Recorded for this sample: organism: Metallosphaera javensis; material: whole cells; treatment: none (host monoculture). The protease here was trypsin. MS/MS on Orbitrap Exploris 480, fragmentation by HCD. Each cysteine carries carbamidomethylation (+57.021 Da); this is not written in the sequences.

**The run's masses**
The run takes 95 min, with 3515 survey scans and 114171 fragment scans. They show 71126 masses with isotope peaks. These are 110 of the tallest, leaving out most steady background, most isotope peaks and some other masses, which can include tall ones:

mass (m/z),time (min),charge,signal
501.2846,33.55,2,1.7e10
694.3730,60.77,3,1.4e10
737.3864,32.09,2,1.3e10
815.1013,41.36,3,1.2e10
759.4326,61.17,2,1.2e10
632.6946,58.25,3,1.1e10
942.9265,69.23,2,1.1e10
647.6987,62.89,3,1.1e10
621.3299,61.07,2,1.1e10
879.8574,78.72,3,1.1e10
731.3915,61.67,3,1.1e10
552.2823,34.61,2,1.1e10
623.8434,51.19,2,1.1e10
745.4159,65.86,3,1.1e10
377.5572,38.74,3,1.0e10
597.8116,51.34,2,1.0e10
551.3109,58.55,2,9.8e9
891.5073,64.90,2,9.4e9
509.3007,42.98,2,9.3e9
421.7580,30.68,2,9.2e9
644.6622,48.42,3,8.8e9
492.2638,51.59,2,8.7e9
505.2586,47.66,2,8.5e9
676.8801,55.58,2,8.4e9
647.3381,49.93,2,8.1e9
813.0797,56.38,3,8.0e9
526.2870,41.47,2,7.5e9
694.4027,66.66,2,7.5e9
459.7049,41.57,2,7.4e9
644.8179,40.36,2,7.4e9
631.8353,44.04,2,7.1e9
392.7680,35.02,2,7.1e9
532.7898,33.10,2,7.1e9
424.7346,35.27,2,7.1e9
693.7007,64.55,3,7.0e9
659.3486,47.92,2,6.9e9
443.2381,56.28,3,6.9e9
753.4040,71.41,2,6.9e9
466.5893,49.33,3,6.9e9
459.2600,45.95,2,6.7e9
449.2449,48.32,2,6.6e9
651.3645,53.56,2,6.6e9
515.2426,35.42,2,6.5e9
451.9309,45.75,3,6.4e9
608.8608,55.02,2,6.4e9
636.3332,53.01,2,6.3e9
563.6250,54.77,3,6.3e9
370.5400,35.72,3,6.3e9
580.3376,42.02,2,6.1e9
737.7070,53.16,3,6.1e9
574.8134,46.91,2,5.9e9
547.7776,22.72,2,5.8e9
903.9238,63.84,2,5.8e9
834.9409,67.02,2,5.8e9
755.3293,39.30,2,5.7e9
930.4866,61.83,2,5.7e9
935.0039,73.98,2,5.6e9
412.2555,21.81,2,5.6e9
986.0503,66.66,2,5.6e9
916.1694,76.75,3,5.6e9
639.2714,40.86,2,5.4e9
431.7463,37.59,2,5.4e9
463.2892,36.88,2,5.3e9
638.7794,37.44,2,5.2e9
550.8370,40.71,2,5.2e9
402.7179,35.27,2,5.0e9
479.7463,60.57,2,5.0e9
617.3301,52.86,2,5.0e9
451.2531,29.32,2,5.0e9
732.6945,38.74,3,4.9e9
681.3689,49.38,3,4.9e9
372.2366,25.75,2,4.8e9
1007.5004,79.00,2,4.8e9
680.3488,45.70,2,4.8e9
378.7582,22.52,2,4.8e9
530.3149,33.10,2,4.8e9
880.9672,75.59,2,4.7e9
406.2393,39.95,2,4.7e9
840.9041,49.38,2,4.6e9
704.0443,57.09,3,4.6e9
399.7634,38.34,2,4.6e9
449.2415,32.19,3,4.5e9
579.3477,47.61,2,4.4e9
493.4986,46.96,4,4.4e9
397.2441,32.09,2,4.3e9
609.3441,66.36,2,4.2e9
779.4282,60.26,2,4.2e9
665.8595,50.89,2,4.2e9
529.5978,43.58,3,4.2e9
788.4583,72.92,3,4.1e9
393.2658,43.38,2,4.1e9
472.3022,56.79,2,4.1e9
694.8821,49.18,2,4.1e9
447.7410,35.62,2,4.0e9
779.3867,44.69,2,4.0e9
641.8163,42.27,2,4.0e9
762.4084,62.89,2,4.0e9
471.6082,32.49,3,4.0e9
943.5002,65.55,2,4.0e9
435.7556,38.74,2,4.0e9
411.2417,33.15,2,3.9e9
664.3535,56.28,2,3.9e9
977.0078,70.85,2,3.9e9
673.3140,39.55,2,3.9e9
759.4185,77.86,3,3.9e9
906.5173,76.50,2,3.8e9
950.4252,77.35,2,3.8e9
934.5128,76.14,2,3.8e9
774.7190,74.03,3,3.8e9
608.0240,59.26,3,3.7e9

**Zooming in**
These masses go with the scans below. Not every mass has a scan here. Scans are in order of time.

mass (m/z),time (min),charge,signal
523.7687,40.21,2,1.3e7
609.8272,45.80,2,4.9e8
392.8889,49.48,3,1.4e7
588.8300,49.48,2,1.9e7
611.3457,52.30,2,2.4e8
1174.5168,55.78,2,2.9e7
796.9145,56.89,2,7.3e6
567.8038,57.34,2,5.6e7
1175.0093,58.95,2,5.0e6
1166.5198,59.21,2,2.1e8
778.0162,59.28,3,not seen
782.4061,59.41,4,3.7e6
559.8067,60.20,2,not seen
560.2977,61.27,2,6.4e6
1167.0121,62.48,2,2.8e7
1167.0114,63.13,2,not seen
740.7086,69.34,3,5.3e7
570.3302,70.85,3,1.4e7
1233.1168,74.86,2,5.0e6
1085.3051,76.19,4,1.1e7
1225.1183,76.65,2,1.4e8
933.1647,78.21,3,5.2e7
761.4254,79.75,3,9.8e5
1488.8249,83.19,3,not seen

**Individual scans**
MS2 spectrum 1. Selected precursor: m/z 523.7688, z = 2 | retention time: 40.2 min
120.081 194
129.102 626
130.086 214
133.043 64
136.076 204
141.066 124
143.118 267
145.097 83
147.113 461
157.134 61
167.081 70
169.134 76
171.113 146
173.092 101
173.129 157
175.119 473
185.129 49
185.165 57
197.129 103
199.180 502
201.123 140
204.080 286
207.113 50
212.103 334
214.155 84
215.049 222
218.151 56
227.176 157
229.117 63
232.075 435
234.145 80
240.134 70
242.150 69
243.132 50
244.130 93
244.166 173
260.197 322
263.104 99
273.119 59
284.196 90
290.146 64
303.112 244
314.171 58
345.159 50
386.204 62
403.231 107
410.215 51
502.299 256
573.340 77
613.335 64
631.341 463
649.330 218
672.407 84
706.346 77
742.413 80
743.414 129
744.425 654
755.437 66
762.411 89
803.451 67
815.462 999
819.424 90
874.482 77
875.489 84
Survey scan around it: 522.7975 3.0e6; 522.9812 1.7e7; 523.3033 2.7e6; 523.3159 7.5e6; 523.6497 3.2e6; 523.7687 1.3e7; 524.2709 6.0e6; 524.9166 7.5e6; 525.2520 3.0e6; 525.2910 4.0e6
Fragment assignments:
133.043  immonium C(cam)
175.119  y1
204.080  a2
232.075  b2
273.119  y2-17
290.146  y2
303.112  b3
314.171  internal ALE
345.159  internal CAL
386.204  y3-17
403.231  y3
502.299  y4
613.335  y5-18
631.341  y5
744.425  y6
815.462  y7
Call: ACALEVIDR - secure, 99%

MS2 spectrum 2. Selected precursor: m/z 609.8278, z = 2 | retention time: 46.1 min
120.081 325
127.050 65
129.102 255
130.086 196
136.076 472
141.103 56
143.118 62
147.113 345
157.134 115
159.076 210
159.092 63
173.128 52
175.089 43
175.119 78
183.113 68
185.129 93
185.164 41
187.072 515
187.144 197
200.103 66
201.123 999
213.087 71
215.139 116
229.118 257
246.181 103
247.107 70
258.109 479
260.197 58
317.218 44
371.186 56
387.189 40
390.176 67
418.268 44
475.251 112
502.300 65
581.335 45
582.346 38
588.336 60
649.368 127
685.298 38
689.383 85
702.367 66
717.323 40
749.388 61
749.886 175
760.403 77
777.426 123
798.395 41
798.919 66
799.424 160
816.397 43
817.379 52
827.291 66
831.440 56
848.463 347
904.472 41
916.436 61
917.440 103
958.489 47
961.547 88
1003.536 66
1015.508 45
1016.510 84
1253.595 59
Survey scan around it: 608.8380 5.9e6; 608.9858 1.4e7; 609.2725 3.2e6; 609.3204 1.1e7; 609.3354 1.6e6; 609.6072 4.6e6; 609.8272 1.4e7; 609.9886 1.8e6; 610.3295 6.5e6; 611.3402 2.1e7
Fragment assignments:
120.081  immonium F
129.102  y1-18
130.086  y1-17
147.113  y1
159.076  a2
187.072  b2
258.109  b3
260.197  y2
390.176  internal QFN
502.300  y4
649.368  y5
760.403  y6-17
777.426  y6
831.440  y7-17
848.463  y7
961.547  y8
Call: DAALAQFNQIK - secure, 99%

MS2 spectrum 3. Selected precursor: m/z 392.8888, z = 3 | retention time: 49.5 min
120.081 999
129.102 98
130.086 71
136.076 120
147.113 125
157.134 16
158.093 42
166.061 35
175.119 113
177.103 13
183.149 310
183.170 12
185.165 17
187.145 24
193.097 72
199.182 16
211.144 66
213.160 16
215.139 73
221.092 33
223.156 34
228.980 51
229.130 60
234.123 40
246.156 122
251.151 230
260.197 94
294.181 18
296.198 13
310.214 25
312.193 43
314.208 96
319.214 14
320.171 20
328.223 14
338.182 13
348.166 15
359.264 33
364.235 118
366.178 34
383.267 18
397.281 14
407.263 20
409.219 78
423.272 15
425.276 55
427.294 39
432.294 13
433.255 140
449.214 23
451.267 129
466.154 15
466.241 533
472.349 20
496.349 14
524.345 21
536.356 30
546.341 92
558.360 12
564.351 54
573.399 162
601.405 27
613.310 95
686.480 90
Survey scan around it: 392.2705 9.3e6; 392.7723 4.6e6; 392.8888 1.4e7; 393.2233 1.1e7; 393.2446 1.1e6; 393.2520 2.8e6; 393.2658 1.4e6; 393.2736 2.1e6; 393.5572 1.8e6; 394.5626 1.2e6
Fragment assignments:
120.081  immonium F
136.076  immonium Y
158.093  y1-17
175.119  y1
193.097  internal GY-28
221.092  internal GY
223.156  a2
229.130  y2-17
246.156  y2
251.151  b2
296.198  internal ISL-18
314.208  internal ISL
320.171  internal HIS-18
338.182  internal HIS
364.235  b3
409.219  y3
423.272  a4
433.255  b4-18
449.214  y4-17
451.267  b4
466.241  y4
536.356  a5
546.341  b5-18
564.351  b5
613.310  y5
Call: LHISLFGYAR - secure, 99%

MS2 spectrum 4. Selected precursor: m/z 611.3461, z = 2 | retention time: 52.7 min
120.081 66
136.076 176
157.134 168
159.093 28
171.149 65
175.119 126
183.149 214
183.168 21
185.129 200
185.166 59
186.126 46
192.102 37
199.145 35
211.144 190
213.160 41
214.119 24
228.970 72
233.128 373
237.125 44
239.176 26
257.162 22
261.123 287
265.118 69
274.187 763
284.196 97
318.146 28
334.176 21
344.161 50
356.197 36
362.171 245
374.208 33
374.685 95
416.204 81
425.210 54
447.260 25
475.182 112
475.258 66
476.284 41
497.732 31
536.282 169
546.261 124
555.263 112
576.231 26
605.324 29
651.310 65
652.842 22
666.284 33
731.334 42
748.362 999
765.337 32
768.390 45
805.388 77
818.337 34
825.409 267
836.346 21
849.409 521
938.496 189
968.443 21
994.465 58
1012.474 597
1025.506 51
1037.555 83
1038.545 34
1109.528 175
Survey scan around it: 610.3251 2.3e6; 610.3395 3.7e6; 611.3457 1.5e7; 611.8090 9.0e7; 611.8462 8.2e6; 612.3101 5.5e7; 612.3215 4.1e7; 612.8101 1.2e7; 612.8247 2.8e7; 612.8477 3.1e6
Fragment assignments:
136.076  immonium Y
157.134  a2
175.119  y1
185.129  b2
284.196  b3
605.324  y5
768.390  y6
825.409  y7
938.496  y8
1037.555  y9
Call: AIVLGYE(me)VSTR - outside chance, 30%

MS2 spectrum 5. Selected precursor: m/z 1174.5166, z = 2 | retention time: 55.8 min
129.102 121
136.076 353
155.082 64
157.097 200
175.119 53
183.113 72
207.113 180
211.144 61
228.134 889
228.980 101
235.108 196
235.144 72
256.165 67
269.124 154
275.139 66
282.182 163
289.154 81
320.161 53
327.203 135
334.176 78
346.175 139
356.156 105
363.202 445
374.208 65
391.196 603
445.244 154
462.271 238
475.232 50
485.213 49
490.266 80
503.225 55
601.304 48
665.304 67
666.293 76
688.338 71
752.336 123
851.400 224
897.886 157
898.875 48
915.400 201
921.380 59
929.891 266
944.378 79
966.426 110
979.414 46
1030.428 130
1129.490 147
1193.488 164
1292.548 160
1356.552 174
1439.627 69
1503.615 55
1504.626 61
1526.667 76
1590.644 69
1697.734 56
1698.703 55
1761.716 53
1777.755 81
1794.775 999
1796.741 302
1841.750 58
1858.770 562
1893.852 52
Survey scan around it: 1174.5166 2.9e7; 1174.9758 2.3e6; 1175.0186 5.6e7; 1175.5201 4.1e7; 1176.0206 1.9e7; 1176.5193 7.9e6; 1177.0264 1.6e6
Fragment assignments:
129.102  a2
136.076  immonium Y
155.082  internal PG
157.097  b2
175.119  y1
207.113  internal AY-28
228.134  b3
235.108  internal AY
269.124  internal PGN
334.176  internal VAY
356.156  internal PGNS
363.202  a4
391.196  b4
462.271  a5
490.266  b5
503.225  internal PGNSF
601.304  y6-64
665.304  y6
666.293  internal PGNSFY
688.338  y7-64
752.336  y7
851.400  y8-64
897.886  y16-64^2
915.400  y8
921.380  y16-17^2
929.891  y16^2
966.426  y9-64
979.414  y17^2
1030.428  y9
1129.490  y10-64
1193.488  y10
1292.548  y11-64
1356.552  y11
1439.627  y12-64
1503.615  y12
1504.626  y12+i
1590.644  y13
1761.716  y15
1794.775  b17-17
1841.750  y16-17
1858.770  y16
Call: GVAYVPGNSFYYDYSGANTM(ox)R - secure, 99%

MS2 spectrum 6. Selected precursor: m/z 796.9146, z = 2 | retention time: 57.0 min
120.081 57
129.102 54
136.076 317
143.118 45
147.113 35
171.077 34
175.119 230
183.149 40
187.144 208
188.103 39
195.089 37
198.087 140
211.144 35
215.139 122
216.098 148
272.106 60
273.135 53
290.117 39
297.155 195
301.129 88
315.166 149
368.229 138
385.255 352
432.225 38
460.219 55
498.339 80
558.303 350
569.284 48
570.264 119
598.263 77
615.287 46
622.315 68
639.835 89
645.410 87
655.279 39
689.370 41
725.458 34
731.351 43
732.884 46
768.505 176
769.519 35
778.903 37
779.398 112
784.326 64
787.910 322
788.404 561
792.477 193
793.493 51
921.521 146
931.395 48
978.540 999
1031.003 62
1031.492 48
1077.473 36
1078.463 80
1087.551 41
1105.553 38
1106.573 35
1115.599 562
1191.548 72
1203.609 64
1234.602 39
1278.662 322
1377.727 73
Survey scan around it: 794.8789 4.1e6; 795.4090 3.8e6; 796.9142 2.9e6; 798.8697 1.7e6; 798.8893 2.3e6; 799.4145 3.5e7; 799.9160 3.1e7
Fragment assignments:
120.081  immonium F
136.076  immonium Y
175.119  y1
183.149  internal IP-28
188.103  a2
195.089  internal HG
198.087  b2-18
211.144  internal IP
216.098  b2
273.135  internal YH-28
297.155  b3-18
301.129  internal YH
315.166  b3
368.229  y3-17
385.255  y3
460.219  b4-18
498.339  y4
558.303  y9^2
598.263  b5-17
615.287  b5
639.835  y10^2
645.410  y5
655.279  b6-17
689.370  y11^2
732.884  y12^2
784.326  b7-17
787.910  prec-18^2
788.404  prec-17^2
792.477  y6
921.521  y7
931.395  b8-17
978.540  y8
1077.473  b9-18
1078.463  b9-17
1115.599  y9
1191.548  b10-17
1278.662  y10
1377.727  y11
Call: QSVYHGEFFIPLR - secure, 99%

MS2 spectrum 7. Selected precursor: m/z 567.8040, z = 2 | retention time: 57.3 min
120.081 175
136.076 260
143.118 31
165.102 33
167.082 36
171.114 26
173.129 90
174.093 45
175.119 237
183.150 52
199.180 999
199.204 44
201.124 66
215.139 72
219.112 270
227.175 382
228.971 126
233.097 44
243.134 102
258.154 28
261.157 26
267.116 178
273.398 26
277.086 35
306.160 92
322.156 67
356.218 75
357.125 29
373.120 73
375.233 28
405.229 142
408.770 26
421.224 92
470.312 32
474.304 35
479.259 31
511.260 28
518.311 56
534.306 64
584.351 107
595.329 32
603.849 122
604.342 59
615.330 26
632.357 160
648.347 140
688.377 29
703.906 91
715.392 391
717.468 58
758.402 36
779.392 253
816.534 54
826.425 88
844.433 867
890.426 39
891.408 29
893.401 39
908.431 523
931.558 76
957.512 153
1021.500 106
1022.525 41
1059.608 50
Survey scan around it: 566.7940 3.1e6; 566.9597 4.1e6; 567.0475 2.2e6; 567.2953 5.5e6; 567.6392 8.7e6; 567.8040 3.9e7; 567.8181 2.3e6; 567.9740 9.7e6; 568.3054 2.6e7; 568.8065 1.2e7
Fragment assignments:
175.119  y1
199.180  a2
215.139  internal LE-28
227.175  b2
243.134  internal LE
277.086  internal EM(ox)
306.160  y2
356.218  b3
405.229  y3
511.260  y8^2
518.311  y4
615.330  y5-17
632.357  y5
715.392  y6-64
779.392  y6
844.433  y7-64
890.426  y7-18
891.408  y7-17
908.431  y7
Call: LLEM(ox)NLVMR - probable, 95%

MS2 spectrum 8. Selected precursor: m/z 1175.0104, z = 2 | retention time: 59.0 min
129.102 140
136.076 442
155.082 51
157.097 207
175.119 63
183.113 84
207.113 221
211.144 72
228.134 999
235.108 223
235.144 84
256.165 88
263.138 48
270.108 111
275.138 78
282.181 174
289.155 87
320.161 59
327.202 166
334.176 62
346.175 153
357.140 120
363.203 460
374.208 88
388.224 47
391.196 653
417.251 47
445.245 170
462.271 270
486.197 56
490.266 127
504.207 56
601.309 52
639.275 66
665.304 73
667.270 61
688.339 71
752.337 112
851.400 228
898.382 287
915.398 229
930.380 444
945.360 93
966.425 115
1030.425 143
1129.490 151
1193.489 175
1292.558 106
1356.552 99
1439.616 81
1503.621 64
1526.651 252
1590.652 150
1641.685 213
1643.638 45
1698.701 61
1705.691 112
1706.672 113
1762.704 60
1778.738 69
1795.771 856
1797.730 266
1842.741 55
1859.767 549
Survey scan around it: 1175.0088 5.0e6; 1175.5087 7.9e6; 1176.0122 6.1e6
Relative to scan 5, this peptide measures about 0.99 Da heavier. Shared peaks include that scan's y6, y7, y8, y9, y10, y11, y12 and y13. Shifted by that mass, divided by the ion's charge: scan 5's y15 to 1762.704, y16 to 1859.767, y16^2 to 930.380.
Fragment assignments:
129.102  a2
136.076  immonium Y
155.082  internal PG
157.097  b2
175.119  y1
207.113  internal AY-28
228.134  b3
235.108  internal AY
235.144  internal YV-28
263.138  internal YV
270.108  internal PGN(deam)
334.176  internal VAY
357.140  internal PGN(deam)S
363.203  a4
391.196  b4
462.271  a5
490.266  b5
504.207  internal PGN(deam)SF
601.309  y6-64
665.304  y6
667.270  internal PGN(deam)SFY
688.339  y7-64
752.337  y7
851.400  y8-64
898.382  y16-64^2
915.398  y8
930.380  y16^2
966.425  y9-64
1030.425  y9
1129.490  y10-64
1193.489  y10
1292.558  y11-64
1356.552  y11
1439.616  y12-64
1503.621  y12
1526.651  y13-64
1590.652  y13
1641.685  y14-64
1698.701  y15-64
1705.691  y14
1762.704  y15
1842.741  y16-17
1859.767  y16
Call: GVAYVPGN(deam)SFYYDYSGANTM(ox)R - secure, 99%

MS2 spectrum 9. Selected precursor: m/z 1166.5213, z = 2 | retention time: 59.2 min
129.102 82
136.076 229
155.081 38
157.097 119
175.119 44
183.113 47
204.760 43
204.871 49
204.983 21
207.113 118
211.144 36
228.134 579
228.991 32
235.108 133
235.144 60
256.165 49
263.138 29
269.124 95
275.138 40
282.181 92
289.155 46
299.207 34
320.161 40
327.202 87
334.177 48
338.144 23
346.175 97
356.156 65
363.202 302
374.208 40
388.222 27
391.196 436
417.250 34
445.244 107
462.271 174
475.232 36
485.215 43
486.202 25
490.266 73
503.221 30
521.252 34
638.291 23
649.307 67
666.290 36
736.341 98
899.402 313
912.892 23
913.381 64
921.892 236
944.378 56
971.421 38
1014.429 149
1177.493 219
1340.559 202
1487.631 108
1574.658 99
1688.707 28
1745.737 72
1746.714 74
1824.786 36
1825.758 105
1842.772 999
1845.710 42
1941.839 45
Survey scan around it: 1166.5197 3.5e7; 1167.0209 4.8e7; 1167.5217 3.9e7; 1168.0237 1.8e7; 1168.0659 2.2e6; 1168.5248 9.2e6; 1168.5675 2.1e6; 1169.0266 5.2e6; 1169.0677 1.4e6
Relative to scan 5, this peptide measures about 15.99 Da lighter. Recurring here: that scan's b2, b3, b4, b5 and y1. Shifted by that mass: scan 5's y6 to 649.307, y7 to 736.341, y8 to 899.402, y9 to 1014.429, y10 to 1177.493.
Fragment assignments:
129.102  a2
136.076  immonium Y
155.081  internal PG
157.097  b2
175.119  y1
207.113  internal AY-28
228.134  b3
235.108  internal AY
235.144  internal YV-28
263.138  internal YV
269.124  internal PGN
334.177  internal VAY
356.156  internal PGNS
363.202  a4
391.196  b4
462.271  a5
490.266  b5
503.221  internal PGNSF
521.252  y4
649.307  y6
666.290  internal PGNSFY
736.341  y7
899.402  y8
912.892  y16-18^2
913.381  y16-17^2
921.892  y16^2
971.421  y17^2
1014.429  y9
1177.493  y10
1340.559  y11
1487.631  y12
1574.658  y13
1688.707  y14
1745.737  y15
1825.758  y16-17
1842.772  y16
1941.839  y17
Call: GVAYVPGNSFYYDYSGANTMR - secure, 99%

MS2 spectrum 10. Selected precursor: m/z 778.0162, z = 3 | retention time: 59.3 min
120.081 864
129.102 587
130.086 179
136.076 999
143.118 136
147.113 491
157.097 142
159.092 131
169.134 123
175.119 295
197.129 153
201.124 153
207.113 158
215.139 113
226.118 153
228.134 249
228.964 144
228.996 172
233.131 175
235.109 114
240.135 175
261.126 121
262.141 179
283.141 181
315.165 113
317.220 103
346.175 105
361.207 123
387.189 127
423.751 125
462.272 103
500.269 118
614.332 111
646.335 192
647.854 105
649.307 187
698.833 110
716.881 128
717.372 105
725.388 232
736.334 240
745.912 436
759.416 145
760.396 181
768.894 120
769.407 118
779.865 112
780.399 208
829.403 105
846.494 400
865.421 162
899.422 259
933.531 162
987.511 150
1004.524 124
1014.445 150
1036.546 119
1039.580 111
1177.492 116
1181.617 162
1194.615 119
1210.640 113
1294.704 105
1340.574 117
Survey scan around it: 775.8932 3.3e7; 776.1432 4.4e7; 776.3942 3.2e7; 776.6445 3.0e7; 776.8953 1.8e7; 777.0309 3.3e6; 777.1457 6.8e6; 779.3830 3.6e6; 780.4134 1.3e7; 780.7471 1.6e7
Same neutral mass as scan 9, at another charge and at about the same time. Shared peaks include scan 9's b3, y1, y6, y7, y8, y9, y10 and y11.
Fragment assignments:
120.081  immonium F
129.102  a2
136.076  immonium Y
157.097  b2
175.119  y1
228.134  b3
261.126  y4^2
649.307  y6
736.334  y7
899.422  y8
1014.445  y9
1177.492  y10
1340.574  y11
Call: GVAYVPGNSFYYDYSGANTMR - secure, 99%

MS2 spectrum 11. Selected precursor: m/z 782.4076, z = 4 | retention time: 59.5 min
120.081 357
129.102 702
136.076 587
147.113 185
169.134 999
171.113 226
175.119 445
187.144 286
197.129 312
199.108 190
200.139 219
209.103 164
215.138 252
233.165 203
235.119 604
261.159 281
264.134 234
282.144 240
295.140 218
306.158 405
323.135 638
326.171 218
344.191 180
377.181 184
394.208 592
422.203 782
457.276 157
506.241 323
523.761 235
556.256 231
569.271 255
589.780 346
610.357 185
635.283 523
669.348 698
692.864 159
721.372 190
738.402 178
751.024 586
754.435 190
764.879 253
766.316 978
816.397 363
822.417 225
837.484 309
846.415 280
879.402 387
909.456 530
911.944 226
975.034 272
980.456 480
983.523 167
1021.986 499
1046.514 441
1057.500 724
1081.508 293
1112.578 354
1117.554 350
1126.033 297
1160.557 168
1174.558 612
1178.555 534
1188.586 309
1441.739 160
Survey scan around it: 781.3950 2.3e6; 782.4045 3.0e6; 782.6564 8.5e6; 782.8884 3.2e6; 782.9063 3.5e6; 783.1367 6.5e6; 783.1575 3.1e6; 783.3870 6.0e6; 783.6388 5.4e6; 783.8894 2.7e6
Fragment assignments:
175.119  y1
200.139  b2
209.103  y3-18^2
306.158  y2
506.241  y4
589.780  y10^2
610.357  internal PGKEVV
635.283  y5
766.316  y6
879.402  y7
975.034  b19^2
980.456  y8
983.523  b9
1081.508  y9
1112.578  b10
1160.557  y10-18
1178.555  y10
Call: AKVSTPVNWEPGKEVVVGAPTTLMEAEMR - probable, 90%

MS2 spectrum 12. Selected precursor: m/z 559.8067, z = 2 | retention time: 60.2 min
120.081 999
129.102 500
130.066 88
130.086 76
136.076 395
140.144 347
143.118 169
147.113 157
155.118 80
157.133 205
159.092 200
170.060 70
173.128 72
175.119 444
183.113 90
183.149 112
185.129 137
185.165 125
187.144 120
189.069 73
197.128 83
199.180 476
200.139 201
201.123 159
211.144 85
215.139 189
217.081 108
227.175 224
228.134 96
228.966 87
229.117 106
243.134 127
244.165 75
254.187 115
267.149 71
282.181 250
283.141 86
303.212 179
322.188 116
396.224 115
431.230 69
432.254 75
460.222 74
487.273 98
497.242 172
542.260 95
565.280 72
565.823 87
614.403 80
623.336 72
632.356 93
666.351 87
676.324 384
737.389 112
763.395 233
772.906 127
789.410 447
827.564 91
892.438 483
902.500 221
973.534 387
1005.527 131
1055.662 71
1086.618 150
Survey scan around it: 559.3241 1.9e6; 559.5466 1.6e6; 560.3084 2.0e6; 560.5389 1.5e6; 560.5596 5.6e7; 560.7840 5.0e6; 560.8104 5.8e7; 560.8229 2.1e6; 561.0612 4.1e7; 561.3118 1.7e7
Compared with scan 7, this peptide measures about 15.99 Da lighter. Shared peaks include scan 7's b2, y1 and y5. Shifted by that mass: scan 7's y6 to 763.395, y7 to 892.438.
Fragment assignments:
175.119  y1
199.180  a2
227.175  b2
632.356  y5
763.395  y6
892.438  y7
1005.527  y8
Call: LLEMNLVMR - secure, 99%
Apparently also in the isolation window: NLKPLEESEIIAIIDEEKR, 4+, precursor 560.56. Ions: b2 228.134, y2 303.212, y3 432.254, y5 676.324, y6 789.410, y7 902.500, y8 973.534, y9 1086.618

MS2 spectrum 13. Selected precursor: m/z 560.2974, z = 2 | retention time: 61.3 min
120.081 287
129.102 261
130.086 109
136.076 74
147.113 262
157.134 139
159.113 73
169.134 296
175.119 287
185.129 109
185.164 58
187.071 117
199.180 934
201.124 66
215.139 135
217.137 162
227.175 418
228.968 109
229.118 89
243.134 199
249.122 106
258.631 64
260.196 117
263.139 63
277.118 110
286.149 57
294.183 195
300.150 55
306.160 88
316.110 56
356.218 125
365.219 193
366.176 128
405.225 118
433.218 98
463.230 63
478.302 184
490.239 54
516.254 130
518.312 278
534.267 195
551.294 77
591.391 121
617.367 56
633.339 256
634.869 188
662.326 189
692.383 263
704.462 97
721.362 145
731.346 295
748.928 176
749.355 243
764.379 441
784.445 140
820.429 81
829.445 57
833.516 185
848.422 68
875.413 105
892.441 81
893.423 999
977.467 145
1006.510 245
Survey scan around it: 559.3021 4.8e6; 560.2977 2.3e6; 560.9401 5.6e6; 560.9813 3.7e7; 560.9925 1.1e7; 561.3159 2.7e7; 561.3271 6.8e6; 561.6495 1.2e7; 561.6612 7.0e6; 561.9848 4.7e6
Relative to scan 12, the neutral mass is about 0.98 Da heavier. The peaks in common include that scan's b2 and y1. Moved by the same mass: scan 12's y5 to 633.339, y6 to 764.379, y7 to 893.423, y8 to 1006.510.
Fragment assignments:
175.119  y1
199.180  a2
227.175  b2
306.160  y2
356.218  b3
405.225  y3
518.312  y4
551.294  prec-18^2
633.339  y5
764.379  y6
875.413  y7-18
893.423  y7
1006.510  y8
Call: LLEMN(deam)LVMR - secure, 99%

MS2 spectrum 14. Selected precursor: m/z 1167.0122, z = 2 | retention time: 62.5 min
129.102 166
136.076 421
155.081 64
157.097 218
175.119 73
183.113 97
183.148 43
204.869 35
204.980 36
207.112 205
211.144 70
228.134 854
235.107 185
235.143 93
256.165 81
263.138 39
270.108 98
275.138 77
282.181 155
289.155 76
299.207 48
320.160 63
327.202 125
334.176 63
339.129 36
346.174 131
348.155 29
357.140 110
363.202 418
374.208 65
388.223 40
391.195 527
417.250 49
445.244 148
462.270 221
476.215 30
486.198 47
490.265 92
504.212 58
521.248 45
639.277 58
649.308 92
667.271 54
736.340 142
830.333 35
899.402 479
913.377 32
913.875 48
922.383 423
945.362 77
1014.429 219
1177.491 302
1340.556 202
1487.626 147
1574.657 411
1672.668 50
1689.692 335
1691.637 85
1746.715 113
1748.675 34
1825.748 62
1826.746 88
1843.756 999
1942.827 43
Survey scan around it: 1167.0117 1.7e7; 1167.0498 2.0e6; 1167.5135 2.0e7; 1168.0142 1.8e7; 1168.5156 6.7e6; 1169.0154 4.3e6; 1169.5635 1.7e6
Compared with scan 9, the neutral mass is about 0.98 Da heavier. Recurring here: scan 9's y6, y7, y8, y9, y10, y11, y12 and y13. Shifted by that mass, divided by the ion's charge: that scan's y14 to 1689.692, y15 to 1746.715, y16 to 1843.756, y16^2 to 922.383, y17 to 1942.827.
Fragment assignments:
129.102  a2
136.076  immonium Y
155.081  internal PG
157.097  b2
175.119  y1
207.112  internal AY-28
228.134  b3
235.107  internal AY
235.143  internal YV-28
263.138  internal YV
270.108  internal PGN(deam)
334.176  internal VAY
357.140  internal PGN(deam)S
363.202  a4
391.195  b4
462.270  a5
490.265  b5
504.212  internal PGN(deam)SF
521.248  y4
649.308  y6
667.271  internal PGN(deam)SFY
736.340  y7
899.402  y8
913.377  y16-18^2
913.875  y16-17^2
922.383  y16^2
1014.429  y9
1177.491  y10
1340.556  y11
1487.626  y12
1574.657  y13
1672.668  y14-17
1689.692  y14
1746.715  y15
1825.748  y16-18
1826.746  y16-18+i
1843.756  y16
1942.827  y17
Call: GVAYVPGN(deam)SFYYDYSGANTMR - secure, 99%

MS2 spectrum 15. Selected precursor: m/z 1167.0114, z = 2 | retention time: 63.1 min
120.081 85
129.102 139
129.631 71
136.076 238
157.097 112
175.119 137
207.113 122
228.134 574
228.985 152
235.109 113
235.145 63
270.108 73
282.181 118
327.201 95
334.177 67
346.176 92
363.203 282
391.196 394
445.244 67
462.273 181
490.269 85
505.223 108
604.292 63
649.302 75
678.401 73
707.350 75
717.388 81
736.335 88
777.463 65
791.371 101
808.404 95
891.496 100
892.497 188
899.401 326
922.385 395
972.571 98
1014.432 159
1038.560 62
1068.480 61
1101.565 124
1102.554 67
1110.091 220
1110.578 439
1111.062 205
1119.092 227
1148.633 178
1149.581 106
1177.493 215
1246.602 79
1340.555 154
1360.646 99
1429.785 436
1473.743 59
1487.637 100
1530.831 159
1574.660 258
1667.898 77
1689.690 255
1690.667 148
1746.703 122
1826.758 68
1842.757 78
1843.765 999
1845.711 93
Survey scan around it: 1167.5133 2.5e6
Same precursor as scan 14. Shared peaks include that scan's y10, y11, y12, y13, y14, y15, y16 and y16^2.
Fragment assignments:
120.081  immonium F
129.102  a2
136.076  immonium Y
157.097  b2
175.119  y1
207.113  internal AY-28
228.134  b3
235.109  internal AY
270.108  internal PGN(deam)
334.177  internal VAY
363.203  a4
391.196  b4
462.273  a5
490.269  b5
649.302  y6
736.335  y7
899.401  y8
922.385  y16^2
1014.432  y9
1177.493  y10
1340.555  y11
1487.637  y12
1574.660  y13
1689.690  y14
1746.703  y15
1843.765  y16
Call: GVAYVPGN(deam)SFYYDYSGANTMR - secure, 99%

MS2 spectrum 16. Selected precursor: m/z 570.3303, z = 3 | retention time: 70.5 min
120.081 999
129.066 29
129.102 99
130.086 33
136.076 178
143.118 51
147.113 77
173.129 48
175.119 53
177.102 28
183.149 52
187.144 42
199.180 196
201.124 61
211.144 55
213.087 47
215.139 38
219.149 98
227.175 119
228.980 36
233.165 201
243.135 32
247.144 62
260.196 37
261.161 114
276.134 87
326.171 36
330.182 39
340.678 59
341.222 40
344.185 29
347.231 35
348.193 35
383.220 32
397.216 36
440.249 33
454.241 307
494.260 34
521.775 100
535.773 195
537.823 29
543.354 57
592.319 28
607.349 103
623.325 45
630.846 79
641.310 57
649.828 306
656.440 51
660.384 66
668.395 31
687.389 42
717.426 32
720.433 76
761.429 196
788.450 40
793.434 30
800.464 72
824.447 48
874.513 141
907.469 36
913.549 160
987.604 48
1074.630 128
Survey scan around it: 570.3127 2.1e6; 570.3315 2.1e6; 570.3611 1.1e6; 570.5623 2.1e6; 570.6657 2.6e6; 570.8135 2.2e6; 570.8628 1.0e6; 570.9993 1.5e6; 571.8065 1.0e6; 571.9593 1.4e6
Fragment assignments:
120.081  immonium F
129.066  b2
129.102  y1-18
130.086  y1-17
136.076  immonium Y
147.113  y1
276.134  b3
330.182  internal FLS-18
341.222  y3
348.193  internal FLS
537.823  y9^2
660.384  y5
717.426  y12^2
761.429  y6
874.513  y7
987.604  y8
1074.630  y9
Call: AGFVFLSLITYRPPK - secure, 99%

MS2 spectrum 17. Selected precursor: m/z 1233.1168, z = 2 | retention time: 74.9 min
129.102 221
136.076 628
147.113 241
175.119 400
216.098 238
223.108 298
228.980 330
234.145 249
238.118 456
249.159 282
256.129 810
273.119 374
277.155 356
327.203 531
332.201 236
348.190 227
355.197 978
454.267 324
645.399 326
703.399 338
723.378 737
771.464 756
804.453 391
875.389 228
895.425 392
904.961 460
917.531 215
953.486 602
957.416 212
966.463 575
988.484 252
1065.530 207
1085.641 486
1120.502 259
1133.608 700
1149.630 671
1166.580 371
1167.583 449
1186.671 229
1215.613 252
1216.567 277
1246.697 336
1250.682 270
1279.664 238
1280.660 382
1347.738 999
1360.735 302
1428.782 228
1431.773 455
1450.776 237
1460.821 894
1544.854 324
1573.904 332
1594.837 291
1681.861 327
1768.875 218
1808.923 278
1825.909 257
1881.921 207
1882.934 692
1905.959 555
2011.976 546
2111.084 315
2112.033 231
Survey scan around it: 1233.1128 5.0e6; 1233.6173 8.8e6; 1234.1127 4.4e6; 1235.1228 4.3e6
Fragment assignments: none
Call: none found

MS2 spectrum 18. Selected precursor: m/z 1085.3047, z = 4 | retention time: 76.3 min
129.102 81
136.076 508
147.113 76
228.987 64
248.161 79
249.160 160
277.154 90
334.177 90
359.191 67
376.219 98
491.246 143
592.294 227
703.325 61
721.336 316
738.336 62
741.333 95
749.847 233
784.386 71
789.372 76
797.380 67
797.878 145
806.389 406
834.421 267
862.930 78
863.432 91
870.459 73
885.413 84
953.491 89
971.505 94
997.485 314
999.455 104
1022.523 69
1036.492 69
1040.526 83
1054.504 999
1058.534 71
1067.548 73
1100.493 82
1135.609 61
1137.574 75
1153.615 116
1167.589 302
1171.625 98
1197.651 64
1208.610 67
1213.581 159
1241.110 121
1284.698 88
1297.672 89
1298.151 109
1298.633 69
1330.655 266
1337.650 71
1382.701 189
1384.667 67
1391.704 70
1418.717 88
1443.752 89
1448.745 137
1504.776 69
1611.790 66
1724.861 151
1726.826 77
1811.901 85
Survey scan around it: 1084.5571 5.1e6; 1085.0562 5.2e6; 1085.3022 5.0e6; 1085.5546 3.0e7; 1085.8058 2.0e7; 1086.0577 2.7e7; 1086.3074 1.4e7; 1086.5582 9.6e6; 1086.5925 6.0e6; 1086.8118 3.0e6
Fragment assignments: none
Call: unknown

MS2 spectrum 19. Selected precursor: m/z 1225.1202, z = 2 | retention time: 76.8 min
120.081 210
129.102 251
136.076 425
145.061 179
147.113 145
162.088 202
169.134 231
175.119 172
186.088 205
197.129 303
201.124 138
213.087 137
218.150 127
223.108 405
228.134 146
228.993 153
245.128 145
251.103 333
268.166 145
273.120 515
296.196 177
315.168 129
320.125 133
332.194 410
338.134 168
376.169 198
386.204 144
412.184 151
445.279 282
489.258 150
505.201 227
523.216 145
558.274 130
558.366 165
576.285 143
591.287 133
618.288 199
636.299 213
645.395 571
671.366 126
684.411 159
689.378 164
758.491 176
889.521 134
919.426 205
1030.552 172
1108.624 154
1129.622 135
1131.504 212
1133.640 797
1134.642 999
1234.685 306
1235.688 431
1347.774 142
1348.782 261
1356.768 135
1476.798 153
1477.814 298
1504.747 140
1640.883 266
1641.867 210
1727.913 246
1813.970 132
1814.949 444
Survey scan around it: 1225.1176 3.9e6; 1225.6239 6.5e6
Fragment assignments: none
Call: not identified

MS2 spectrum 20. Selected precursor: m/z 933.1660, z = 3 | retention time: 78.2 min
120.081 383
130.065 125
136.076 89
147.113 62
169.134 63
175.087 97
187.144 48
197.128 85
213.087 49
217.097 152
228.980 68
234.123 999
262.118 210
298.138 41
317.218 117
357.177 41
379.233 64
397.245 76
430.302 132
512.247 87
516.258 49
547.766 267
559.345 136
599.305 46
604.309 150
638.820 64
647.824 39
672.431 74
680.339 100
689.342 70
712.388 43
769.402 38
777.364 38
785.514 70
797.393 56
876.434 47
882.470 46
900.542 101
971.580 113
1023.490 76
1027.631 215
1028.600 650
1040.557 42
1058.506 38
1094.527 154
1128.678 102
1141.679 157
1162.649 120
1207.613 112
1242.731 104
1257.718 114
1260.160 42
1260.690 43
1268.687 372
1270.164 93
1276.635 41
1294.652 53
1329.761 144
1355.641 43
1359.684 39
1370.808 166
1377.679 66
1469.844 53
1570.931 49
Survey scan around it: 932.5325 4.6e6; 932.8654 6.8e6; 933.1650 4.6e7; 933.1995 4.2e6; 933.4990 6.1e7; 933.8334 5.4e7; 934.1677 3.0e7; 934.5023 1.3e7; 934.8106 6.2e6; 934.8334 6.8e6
Fragment assignments:
120.081  immonium F
147.113  y1
213.087  internal PD
234.123  a2
262.118  b2
298.138  internal PEA
317.218  y3
357.177  internal IGAD
430.302  y4
516.258  internal PDFR
559.345  y5
599.305  internal PEALST
672.431  y6
777.364  b6
785.514  y7
876.434  b16-18^2
900.542  y8
971.580  y9
1028.600  y10
1058.506  b9
1141.679  y11
1162.649  y22^2
1242.731  y12
1268.687  y24^2
1329.761  y13
1355.641  b12
Call: NFPDFRPPSPEALSTIGADLIELGLK - secure, 99%

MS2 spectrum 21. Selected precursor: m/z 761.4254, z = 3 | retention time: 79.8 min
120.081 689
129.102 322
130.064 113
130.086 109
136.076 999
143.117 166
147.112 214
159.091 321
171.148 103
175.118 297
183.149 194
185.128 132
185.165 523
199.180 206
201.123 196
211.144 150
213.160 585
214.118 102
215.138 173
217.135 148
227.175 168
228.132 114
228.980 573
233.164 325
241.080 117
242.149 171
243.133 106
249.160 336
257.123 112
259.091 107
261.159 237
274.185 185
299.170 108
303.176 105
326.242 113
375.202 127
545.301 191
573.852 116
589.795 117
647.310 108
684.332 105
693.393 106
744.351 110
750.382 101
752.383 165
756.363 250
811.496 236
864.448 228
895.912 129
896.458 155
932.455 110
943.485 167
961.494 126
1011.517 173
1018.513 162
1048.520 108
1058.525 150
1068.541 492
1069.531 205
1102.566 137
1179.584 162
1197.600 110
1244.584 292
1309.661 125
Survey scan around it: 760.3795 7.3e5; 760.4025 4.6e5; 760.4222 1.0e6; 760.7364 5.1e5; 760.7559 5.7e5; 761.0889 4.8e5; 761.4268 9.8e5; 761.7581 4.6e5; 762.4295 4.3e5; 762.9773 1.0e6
Fragment assignments: none
Call: none found

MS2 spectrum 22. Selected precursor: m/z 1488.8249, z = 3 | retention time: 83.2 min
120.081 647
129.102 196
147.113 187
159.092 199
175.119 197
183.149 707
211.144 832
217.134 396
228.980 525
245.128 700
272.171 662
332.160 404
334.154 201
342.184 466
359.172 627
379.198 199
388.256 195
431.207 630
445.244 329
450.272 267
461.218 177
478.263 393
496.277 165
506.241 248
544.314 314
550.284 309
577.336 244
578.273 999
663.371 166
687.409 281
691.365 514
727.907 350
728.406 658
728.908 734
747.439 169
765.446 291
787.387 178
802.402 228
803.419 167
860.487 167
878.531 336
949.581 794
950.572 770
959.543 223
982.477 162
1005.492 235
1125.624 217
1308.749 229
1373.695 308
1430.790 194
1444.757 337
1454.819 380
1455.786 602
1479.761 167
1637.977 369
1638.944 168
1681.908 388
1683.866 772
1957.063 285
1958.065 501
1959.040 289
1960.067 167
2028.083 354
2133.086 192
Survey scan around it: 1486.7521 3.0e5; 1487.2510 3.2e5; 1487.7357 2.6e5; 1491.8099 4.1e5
Fragment assignments: none
Call: none found

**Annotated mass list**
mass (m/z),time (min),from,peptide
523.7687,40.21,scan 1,ACALEVIDR
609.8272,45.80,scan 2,DAALAQFNQIK
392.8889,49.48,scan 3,LHISLFGYAR
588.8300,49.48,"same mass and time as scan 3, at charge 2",LHISLFGYAR
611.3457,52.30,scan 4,AIVLGYE(me)VSTR (only a guess)
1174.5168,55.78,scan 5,GVAYVPGNSFYYDYSGANTM(ox)R
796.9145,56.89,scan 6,QSVYHGEFFIPLR
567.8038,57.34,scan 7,LLEM(ox)NLVMR
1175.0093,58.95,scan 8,GVAYVPGN(deam)SFYYDYSGANTM(ox)R
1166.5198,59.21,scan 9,GVAYVPGNSFYYDYSGANTMR
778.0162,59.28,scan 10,GVAYVPGNSFYYDYSGANTMR
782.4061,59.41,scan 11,AKVSTPVNWEPGKEVVVGAPTTLMEAEMR
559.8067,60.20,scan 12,LLEMNLVMR
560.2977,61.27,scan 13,LLEMN(deam)LVMR
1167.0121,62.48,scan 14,GVAYVPGN(deam)SFYYDYSGANTMR
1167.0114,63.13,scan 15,GVAYVPGN(deam)SFYYDYSGANTMR
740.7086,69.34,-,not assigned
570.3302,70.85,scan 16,AGFVFLSLITYRPPK
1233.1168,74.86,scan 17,not assigned
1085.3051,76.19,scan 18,not assigned
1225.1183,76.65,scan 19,not assigned
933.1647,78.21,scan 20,NFPDFRPPSPEALSTIGADLIELGLK
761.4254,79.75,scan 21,not assigned
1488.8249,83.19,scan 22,not assigned